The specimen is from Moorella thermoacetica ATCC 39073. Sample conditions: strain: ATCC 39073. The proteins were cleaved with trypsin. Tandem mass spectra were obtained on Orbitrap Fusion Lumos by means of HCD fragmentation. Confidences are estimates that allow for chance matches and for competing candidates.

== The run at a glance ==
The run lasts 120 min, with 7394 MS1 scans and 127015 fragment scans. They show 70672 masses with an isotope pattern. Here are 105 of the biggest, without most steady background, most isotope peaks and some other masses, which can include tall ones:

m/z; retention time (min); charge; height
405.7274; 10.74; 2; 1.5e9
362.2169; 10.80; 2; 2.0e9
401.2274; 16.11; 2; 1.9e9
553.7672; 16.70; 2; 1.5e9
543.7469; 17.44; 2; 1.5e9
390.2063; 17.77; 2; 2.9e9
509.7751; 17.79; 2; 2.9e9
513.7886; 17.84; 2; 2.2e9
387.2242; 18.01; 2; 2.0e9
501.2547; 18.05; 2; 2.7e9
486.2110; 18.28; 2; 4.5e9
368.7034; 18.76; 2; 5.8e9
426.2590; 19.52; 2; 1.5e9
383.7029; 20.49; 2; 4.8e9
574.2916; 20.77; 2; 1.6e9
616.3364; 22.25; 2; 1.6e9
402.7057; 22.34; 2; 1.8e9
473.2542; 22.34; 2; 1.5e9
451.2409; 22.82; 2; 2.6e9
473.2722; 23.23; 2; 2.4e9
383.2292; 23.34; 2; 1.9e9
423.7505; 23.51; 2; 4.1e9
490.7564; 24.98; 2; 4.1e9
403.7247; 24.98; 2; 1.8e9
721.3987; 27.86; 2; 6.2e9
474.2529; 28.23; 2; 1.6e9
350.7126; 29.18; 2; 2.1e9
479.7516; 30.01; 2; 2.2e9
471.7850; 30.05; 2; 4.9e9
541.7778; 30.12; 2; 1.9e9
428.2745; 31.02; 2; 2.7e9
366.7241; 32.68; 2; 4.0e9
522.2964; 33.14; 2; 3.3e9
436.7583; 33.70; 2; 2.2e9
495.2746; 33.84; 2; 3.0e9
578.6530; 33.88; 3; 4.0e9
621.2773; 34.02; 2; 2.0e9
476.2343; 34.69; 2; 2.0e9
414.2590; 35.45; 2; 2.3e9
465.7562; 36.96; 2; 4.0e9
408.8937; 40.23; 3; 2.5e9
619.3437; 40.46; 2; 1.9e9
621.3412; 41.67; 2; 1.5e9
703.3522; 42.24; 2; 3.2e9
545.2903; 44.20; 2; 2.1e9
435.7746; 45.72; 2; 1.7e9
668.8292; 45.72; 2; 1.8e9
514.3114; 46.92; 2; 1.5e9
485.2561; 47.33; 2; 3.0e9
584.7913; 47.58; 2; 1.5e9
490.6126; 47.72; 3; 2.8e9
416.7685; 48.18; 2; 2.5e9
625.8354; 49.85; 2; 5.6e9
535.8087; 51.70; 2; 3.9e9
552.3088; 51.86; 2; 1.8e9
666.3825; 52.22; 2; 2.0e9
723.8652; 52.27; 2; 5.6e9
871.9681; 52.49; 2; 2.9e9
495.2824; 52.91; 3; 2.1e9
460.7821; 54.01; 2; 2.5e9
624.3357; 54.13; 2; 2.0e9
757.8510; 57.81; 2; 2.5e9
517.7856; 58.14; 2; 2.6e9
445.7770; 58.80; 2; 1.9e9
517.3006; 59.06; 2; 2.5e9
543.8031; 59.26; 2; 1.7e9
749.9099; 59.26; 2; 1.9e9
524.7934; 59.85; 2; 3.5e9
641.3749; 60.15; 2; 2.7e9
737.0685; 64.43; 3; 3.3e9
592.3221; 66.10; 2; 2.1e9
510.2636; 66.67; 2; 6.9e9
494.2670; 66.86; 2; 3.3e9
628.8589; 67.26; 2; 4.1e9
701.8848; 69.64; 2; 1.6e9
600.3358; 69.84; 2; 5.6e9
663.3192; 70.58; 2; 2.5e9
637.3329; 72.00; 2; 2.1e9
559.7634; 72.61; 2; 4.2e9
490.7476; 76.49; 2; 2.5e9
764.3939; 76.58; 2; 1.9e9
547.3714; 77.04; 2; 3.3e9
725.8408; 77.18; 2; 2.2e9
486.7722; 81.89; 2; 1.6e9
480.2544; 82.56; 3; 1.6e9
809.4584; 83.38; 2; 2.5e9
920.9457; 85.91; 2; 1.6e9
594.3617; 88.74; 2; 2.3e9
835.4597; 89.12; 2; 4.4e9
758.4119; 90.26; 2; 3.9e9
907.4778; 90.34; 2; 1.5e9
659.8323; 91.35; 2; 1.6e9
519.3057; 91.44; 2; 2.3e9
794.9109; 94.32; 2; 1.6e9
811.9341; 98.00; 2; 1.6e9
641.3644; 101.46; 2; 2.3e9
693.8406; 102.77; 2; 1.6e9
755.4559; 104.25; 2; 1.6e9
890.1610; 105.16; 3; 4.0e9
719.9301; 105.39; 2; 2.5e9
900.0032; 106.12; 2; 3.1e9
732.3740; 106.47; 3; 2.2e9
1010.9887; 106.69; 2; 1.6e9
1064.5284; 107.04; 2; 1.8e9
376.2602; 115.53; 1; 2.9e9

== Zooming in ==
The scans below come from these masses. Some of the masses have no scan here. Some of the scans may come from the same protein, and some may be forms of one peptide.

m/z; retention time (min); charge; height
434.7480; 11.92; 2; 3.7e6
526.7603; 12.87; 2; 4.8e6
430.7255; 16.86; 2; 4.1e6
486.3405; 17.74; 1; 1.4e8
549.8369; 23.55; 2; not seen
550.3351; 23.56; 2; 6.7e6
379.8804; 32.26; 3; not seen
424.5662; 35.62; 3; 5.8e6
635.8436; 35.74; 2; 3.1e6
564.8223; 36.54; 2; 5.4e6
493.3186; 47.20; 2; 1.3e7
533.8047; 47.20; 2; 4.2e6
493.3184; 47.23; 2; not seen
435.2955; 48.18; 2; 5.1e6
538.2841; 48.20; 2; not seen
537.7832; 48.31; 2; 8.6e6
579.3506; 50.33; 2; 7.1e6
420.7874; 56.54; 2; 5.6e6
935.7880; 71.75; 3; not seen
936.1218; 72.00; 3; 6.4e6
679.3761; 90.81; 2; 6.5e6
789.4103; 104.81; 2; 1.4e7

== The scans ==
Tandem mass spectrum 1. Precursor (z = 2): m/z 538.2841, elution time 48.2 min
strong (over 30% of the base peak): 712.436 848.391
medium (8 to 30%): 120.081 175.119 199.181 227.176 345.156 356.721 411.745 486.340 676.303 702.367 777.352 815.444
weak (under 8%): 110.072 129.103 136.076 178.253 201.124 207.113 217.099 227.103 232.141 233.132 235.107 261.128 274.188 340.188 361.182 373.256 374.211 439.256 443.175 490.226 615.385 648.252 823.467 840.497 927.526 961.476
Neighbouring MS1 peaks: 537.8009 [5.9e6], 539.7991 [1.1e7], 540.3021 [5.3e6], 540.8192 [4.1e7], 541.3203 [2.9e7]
Peptide matches:
  LLATWEEGR isolated at M+1 (prob. 0.99)
Fragment matches:
848.39  y7
199.18  a2
175.12  y1
777.35  y6
227.18  b2
676.30  y5
490.23  y4
361.18  y3
961.48  y8
232.14  y2

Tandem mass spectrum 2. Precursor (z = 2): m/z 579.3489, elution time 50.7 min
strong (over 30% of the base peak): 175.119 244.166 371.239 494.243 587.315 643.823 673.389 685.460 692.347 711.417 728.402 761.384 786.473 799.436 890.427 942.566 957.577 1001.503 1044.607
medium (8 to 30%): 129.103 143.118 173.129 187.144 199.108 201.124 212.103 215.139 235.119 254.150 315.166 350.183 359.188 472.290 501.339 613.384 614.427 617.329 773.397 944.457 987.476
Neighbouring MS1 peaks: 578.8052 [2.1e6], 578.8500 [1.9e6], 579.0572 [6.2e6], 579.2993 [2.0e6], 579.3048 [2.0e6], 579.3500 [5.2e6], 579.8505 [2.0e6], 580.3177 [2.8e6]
Peptide matches:
  LSGSQAIAIVAK (prob. 0.99)
Fragment matches:
1044.61  y11
685.46  y7
957.58  y10
728.40  b8
201.12  b2
173.13  a2
129.10  y1-H2O
614.43  y6
501.34  y5
Likely co-fragmented peptide: VNGNWDSLPR, 2+, precursor 579.29. Ions: y1 175.12, y4 472.29, y5 587.32, y6 773.40, y8 944.46

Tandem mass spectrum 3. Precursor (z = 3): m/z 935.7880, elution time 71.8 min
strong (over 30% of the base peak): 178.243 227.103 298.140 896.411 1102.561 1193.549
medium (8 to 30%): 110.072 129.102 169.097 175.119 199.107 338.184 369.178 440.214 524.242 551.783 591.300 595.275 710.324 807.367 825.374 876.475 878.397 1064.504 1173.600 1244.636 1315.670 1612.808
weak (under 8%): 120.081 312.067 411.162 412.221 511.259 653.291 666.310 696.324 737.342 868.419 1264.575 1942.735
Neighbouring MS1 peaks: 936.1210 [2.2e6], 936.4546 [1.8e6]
Peptide matches:
  GHTDIETAAPAEPEAAAAPEATLSDLEK (prob. 0.99)
Fragment matches:
1102.56  y10
896.41  b9
298.14  int(PAE)
1193.55  b12
227.10  int(EP)
1173.60  y11
825.37  b8
1244.64  y12
878.40  b9-H2O
591.30  y5
169.10  int(AP)
369.18  int(APAE)
807.37  b8-H2O
524.24  b5
551.78  y10++
440.21  int(PEAAA)
199.11  int(EP-CO)
876.48  y8
595.28  int(PAEPEA)
1612.81  y16
110.07  Imm-H
129.10  y1-H2O
1064.50  b11
710.32  b14++
1315.67  y13
411.16  b4
868.42  a9
653.29  b6

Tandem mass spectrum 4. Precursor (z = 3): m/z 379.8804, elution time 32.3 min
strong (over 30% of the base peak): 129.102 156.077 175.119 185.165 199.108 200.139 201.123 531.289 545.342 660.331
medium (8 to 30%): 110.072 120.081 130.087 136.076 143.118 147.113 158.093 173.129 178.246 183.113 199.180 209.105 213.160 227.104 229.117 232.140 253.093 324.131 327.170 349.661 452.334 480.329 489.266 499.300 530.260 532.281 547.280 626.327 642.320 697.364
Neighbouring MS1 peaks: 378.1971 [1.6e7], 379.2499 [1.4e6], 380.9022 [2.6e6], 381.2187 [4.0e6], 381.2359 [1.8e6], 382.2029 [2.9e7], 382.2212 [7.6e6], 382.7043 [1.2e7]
Peptide matches:
  LDLVAHDINK (prob. 0.99)
Fragment matches:
201.12  a2
129.10  y1-H2O
229.12  b2
110.07  Imm-H
147.11  y1
697.36  y6
130.09  y1-NH3
489.27  y4
626.33  y5

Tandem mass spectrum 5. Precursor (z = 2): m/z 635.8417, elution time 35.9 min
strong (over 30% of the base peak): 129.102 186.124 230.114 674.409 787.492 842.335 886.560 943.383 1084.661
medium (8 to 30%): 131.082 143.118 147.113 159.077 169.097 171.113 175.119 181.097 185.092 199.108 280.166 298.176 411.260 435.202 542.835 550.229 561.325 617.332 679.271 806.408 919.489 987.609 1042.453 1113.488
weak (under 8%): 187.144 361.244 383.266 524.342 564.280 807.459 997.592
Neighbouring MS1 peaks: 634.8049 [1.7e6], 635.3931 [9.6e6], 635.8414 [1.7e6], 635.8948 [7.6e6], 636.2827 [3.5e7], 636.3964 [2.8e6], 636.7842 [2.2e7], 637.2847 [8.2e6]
Peptide matches:
  ITHILEPYER (prob. 0.90)
Fragment matches:
806.41  y6
175.12  y1
919.49  y7
187.14  a2
564.28  y4
Likely co-fragmented peptide: GKPTVIIAETIK, 2+, precursor 635.39. Ions: y1 147.11, b2 186.12, y3 361.24, y5 561.33, y6 674.41, y7 787.49, y8 886.56, y9 987.61, y10 1084.66

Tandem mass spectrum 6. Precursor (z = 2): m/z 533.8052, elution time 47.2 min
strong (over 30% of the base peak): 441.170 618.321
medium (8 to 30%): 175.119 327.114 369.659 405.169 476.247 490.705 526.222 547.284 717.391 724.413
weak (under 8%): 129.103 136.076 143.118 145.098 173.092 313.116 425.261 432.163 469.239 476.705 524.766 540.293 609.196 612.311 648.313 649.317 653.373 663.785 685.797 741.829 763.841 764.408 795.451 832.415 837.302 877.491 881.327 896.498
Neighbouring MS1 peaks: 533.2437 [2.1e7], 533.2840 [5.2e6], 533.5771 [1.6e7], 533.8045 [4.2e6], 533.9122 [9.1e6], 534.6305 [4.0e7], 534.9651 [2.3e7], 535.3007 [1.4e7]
Peptide matches:
  GLTAALDHLR (prob. 0.90)
Fragment matches:
175.12  y1
724.41  y6
795.45  y7
896.50  y8
653.37  y5
143.12  a2
425.26  y3
540.29  y4

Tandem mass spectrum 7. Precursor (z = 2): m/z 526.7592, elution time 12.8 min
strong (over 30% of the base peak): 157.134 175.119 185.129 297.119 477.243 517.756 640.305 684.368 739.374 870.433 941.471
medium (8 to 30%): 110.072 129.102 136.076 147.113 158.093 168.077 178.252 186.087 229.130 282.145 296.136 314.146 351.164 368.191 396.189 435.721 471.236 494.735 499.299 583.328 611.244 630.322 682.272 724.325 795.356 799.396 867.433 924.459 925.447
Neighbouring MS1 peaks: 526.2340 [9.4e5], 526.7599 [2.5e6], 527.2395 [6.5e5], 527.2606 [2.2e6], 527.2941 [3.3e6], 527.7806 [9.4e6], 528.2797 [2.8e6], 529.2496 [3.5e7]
Peptide matches:
  QGQVYGASSR (prob. 0.99)
Fragment matches:
640.31  y6
477.24  y5
297.12  b3-NH3
175.12  y1
517.76  parent-H2O++
739.37  y7
168.08  b2-H2O
296.14  b3-H2O
867.43  y8
158.09  a2
314.15  b3
186.09  b2
136.08  Imm-Y
924.46  y9
396.19  b4-NH3

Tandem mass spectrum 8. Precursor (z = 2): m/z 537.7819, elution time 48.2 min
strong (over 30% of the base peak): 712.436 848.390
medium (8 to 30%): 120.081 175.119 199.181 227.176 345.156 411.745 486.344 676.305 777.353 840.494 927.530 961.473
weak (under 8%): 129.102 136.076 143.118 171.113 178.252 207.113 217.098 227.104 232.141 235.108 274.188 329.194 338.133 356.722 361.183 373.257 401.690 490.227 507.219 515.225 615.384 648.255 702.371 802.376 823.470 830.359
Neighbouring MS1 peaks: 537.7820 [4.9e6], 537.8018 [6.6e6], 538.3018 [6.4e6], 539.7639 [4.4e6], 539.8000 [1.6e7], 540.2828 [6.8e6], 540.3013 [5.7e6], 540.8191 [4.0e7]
Peptide matches:
  LLATWEEGR (prob. 0.99)
Fragment matches:
848.39  y7
199.18  a2
777.35  y6
227.18  b2
676.31  y5
175.12  y1
961.47  y8
490.23  y4
361.18  y3
232.14  y2
Likely co-fragmented peptide: FSQPELVVR, 2+, precursor 537.80. Ions: b2 235.11, y2 274.19, y3 373.26, y4 486.34, y5 615.38, y6 712.44, y7 840.49, y8 927.53

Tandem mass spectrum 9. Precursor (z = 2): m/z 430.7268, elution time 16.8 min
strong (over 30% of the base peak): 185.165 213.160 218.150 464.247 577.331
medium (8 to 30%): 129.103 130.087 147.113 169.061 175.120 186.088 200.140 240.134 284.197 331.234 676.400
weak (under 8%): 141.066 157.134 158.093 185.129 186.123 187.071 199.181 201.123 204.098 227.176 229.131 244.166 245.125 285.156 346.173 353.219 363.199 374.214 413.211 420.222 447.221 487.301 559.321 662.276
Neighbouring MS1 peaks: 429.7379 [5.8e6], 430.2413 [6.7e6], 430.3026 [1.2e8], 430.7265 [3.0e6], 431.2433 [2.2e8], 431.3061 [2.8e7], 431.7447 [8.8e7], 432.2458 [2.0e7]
Peptide matches:
  GPDLTTTR (prob. 0.25)
  another sequence or form (prob. 0.75)
Fragment matches:
175.12  y1
158.09  y1-NH3
Likely co-fragmented peptide: ANVLTTSR, 2+, precursor 431.24. Ions: b2 186.09, b3 285.16, y3 363.20, y4 464.25, y5 577.33, y6 676.40

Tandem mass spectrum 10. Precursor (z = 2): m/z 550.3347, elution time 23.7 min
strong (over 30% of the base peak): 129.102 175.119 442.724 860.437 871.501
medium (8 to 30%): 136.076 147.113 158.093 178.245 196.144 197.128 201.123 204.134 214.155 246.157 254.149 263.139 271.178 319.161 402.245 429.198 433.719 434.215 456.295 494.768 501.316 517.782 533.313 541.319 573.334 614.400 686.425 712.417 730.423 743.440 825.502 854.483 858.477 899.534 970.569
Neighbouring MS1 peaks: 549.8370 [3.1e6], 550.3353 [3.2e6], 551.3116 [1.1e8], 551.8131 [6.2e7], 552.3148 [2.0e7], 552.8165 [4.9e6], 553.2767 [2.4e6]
Peptide matches:
  KVQEIVLGGR isolated at M+1 (prob. 0.99)
Fragment matches:
175.12  y1
871.50  y8
970.57  y9
743.44  y7
541.32  parent-NH3++
614.40  y6
501.32  y5
158.09  y1-NH3
402.25  y4

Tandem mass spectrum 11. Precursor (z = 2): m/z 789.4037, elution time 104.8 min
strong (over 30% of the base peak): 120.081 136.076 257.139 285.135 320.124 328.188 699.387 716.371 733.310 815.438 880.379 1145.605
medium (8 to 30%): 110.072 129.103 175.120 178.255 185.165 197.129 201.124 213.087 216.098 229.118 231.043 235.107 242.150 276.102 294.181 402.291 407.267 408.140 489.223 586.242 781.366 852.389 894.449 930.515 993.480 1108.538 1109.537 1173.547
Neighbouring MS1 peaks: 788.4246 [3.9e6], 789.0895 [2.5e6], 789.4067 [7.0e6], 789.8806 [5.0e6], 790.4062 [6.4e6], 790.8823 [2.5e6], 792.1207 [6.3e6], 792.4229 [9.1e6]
Peptide matches:
  GDFLSQEEIDALLK (prob. 0.60)
  another sequence or form (prob. 0.40)
Fragment matches:
120.08  Imm-F
1145.61  y10
320.12  b3
930.52  y8
129.10  y1-H2O

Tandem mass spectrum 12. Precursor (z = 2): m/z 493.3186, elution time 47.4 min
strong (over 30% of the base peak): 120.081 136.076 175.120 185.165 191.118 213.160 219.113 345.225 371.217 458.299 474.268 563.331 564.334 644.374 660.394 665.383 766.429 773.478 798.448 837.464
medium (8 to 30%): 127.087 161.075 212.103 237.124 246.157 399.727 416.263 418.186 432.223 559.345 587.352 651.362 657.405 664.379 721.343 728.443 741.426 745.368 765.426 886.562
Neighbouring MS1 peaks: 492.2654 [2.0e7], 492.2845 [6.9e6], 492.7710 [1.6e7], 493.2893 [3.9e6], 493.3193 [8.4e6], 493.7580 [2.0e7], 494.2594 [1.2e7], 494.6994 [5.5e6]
Peptide matches:
  VLITTPTIK (prob. 0.99)
Fragment matches:
773.48  y7
185.17  a2
660.39  y6
458.30  y4
213.16  b2
559.35  y5
886.56  y8
Likely co-fragmented peptide: FATTFAVAR, 2+, precursor 492.27. Ions: y1 175.12, b2 219.11, y2 246.16, y3 345.23, y4 416.26, y5 563.33, y6 664.38, y7 765.43

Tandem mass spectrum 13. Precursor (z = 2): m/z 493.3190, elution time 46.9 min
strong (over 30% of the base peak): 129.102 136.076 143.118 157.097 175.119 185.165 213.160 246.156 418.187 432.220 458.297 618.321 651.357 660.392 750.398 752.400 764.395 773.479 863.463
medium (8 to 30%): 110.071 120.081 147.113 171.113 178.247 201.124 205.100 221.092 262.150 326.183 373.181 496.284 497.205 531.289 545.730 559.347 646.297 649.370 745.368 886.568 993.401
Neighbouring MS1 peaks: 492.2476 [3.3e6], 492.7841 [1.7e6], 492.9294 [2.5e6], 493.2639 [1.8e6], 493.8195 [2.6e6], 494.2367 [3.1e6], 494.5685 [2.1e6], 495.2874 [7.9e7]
Same precursor as scan 12 and at about the same time. Recurring here: scan 12's b2, y4, y5, y6, y7 and y8.
Peptide matches:
  VLITTPTIK (prob. 0.99)
Fragment matches:
773.48  y7
185.17  a2
660.39  y6
213.16  b2
129.10  y1-H2O
458.30  y4
559.35  y5
147.11  y1
886.57  y8

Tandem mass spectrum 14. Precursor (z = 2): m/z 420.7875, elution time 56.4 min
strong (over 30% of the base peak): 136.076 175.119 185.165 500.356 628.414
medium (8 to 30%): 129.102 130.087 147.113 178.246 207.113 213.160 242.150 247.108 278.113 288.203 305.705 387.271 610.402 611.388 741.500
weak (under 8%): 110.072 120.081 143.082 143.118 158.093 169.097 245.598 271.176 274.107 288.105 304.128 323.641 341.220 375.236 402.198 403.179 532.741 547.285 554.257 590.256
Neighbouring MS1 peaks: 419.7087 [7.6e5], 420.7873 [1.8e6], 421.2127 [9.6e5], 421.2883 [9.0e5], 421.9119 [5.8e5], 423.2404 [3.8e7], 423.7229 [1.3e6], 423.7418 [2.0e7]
Peptide matches:
  VLQLVLR (prob. 0.99)
Fragment matches:
628.41  y5
185.17  a2
500.36  y4
175.12  y1
741.50  y6
611.39  y5-NH3
387.27  y3
213.16  b2
242.15  int(LQ)
288.20  y2
341.22  b3
271.18  y2-NH3
158.09  y1-NH3

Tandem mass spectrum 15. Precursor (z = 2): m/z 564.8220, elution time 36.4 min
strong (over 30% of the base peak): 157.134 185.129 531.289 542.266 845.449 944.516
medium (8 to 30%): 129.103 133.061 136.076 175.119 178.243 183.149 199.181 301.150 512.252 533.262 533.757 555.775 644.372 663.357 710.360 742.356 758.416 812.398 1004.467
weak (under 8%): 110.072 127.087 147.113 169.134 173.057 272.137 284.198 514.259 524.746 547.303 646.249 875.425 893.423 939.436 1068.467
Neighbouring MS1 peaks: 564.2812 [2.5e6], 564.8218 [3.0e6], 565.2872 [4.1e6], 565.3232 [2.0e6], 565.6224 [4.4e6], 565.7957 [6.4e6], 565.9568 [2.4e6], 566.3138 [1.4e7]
Peptide matches:
  AIVSNIPGTTR (prob. 0.99)
Fragment matches:
531.29  y5
845.45  y8
944.52  y9
157.13  a2
185.13  b2
175.12  y1
758.42  y7
644.37  y6
301.15  int(VSN)
514.26  y5-NH3
284.20  b3

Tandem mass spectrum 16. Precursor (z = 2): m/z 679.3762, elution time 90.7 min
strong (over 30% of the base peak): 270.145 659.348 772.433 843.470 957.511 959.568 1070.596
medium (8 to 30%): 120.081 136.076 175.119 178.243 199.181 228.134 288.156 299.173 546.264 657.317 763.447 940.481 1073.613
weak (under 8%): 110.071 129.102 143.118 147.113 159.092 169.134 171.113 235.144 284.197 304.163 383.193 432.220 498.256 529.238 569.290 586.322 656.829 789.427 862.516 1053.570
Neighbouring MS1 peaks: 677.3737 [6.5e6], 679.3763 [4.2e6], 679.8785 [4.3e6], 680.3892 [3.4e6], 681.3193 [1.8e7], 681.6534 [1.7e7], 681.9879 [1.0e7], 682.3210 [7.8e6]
Peptide matches:
  SSLLNALLNQER (prob. 0.99)
Fragment matches:
957.51  y8
659.35  y5
772.43  y6
270.15  b3-H2O
843.47  y7
1070.60  y9
546.26  y4
175.12  y1
288.16  b3
940.48  y8-NH3
228.13  int(LN)
299.17  int(LNA)
1053.57  y9-NH3
586.32  b6
498.26  b5-NH3
529.24  y4-NH3
432.22  y3
569.29  b6-NH3
304.16  y2

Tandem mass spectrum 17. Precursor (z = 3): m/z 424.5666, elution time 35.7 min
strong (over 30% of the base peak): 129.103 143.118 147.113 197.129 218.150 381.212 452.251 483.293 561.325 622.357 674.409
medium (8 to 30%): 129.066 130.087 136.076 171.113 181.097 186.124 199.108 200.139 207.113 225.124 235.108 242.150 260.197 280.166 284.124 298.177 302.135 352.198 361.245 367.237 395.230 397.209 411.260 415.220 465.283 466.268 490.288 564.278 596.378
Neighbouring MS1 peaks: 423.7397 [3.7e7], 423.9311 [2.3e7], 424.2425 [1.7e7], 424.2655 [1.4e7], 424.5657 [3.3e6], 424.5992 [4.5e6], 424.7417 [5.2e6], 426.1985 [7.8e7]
Peptide matches:
  ITHILEPYER isolated at M+1 (prob. 0.45)
  VTQTERVFYK isolated at M+1 (prob. 0.05)
  another sequence or form (prob. 0.50)
Fragment matches under the best match:
197.13  b2-H2O
465.28  b4
564.28  y4
136.08  Imm-Y
352.20  b3

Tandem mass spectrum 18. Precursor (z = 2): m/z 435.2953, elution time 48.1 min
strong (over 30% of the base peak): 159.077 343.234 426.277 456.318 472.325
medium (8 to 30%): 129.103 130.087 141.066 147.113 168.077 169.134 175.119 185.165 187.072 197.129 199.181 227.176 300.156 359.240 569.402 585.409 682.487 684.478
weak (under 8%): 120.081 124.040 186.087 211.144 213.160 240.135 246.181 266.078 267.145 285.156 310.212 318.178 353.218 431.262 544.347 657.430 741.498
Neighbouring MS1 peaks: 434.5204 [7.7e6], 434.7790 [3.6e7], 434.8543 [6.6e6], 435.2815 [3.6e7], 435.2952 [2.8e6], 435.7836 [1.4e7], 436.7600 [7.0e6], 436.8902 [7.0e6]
Peptide matches:
  VLIIIGNK (prob. 0.90)
Fragment matches:
147.11  y1
185.17  a2
129.10  y1-H2O
130.09  y1-NH3
657.43  y6
431.26  y4
544.35  y5
213.16  b2
318.18  y3
Likely co-fragmented peptide: QGVIIALR, 2+, precursor 435.28. Ions: y1 175.12, b2 186.09, b3 285.16, y3 359.24, y4 472.33, y5 585.41, y6 684.48, y7 741.50

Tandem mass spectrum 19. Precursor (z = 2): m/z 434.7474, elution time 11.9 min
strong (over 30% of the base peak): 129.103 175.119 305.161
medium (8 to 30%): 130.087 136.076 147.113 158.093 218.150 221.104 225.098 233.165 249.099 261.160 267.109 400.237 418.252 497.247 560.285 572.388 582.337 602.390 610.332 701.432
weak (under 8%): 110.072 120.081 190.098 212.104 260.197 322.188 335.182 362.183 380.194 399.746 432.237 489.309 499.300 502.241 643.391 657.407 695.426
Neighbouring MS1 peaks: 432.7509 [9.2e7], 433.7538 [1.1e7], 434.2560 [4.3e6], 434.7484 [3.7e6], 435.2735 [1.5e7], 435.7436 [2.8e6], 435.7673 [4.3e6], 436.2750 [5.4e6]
Peptide matches:
  EHLASAIK (prob. 0.99)
Fragment matches:
129.10  y1-H2O
147.11  y1
249.10  b2-H2O
130.09  y1-NH3
267.11  b2
602.39  y6
489.31  y5
110.07  Imm-H
380.19  b3
362.18  b3-H2O
322.19  int(HLA)
260.20  y2

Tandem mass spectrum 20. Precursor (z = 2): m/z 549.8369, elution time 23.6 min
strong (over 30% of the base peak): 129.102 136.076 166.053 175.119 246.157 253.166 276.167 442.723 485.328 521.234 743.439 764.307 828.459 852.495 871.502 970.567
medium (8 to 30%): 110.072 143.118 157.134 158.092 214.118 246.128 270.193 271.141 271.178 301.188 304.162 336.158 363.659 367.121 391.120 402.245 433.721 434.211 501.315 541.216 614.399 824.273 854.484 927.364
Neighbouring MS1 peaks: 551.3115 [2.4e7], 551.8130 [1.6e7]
Peptide matches:
  KVQEIVLGGR (prob. 0.99)
Fragment matches:
175.12  y1
871.50  y8
970.57  y9
743.44  y7
501.32  y5
614.40  y6
158.09  y1-NH3
402.25  y4

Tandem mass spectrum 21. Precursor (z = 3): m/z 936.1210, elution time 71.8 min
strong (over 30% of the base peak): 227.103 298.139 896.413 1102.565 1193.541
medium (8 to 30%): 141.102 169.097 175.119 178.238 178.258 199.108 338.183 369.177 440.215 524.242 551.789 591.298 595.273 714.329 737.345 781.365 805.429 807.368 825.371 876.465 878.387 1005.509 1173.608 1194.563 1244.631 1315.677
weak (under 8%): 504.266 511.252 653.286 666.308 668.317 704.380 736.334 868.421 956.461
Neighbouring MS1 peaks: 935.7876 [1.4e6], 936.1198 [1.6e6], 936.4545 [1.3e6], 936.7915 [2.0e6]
Peptide matches:
  GHTDIETAAPAEPEAAAAPEATLSDLEK isolated at M+1 (prob. 0.99)
Fragment matches:
1102.57  y10
298.14  int(PAE)
896.41  b9
1193.54  b12
227.10  int(EP)
1173.61  y11
1244.63  y12
369.18  int(APAE)
825.37  b8
551.79  y10++
169.10  int(AP)
878.39  b9-H2O
591.30  y5
199.11  int(EP-CO)
876.47  y8
805.43  y7
807.37  b8-H2O
524.24  b5
1315.68  y13
595.27  int(PAEPEA)
1005.51  y9
440.22  int(PEAAA)
141.10  int(AP-CO)
781.37  b16++
704.38  y6
736.33  b7-H2O
511.25  int(PEAAAA)
504.27  y4
653.29  b6
868.42  a9

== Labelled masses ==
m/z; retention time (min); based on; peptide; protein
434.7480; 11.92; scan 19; EHLASAIK; mnmE
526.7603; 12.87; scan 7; QGQVYGASSR; CheC, inhibitor of MCP methylation (Q2RKB6)
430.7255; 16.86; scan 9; GPDLTTTR (only a guess); mnmE, if the peptide is right
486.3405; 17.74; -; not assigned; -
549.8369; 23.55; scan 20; KVQEIVLGGR; mnmE
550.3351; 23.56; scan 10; KVQEIVLGGR isolated at M+1; mnmE
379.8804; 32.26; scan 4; LDLVAHDINK; mnmE
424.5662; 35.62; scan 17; ITHILEPYER isolated at M+1 (only a guess); CheC, inhibitor of MCP methylation (Q2RKB6), if the peptide is right
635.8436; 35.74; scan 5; ITHILEPYER; CheC, inhibitor of MCP methylation (Q2RKB6)
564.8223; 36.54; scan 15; AIVSNIPGTTR; mnmE
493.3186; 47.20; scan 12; VLITTPTIK; CheC, inhibitor of MCP methylation (Q2RKB6)
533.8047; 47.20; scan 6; GLTAALDHLR; mnmE
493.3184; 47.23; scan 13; VLITTPTIK; CheC, inhibitor of MCP methylation (Q2RKB6)
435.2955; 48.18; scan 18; VLIIIGNK; mnmE
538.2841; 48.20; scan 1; LLATWEEGR isolated at M+1; mnmE
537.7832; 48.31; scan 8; LLATWEEGR; mnmE
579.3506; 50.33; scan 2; LSGSQAIAIVAK; mnmE
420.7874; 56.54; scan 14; VLQLVLR; mnmE
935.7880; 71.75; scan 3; GHTDIETAAPAEPEAAAAPEATLSDLEK; CheC, inhibitor of MCP methylation (Q2RKB6)
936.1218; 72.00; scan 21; GHTDIETAAPAEPEAAAAPEATLSDLEK isolated at M+1; CheC, inhibitor of MCP methylation (Q2RKB6)
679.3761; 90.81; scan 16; SSLLNALLNQER; mnmE
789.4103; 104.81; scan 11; GDFLSQEEIDALLK (uncertain); CheC, inhibitor of MCP methylation (Q2RKB6), if the peptide is right

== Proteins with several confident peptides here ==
- Scans 1, 2, 4, 6, 8, 10, 14, 15, 16, 18, 19 and 20: 10 peptides of tRNA modification GTPase MnmE (mnmE, Q2RFI8). These scans cover residues 23-34, 100-106, 146-155, 207-215, 234-256, 328-345, 376-385 and 409-416 of its 462 residues. Scan 9 may belong here too.
- Scans 3, 5, 7, 12, 13 and 21: 4 peptides of CheC, inhibitor of MCP methylation (Moth_0805, Q2RKB6). These scans cover residues 16-43, 69-77, 301-310 and 380-389 of its 395 residues. Scans 11 and 17 may belong here too.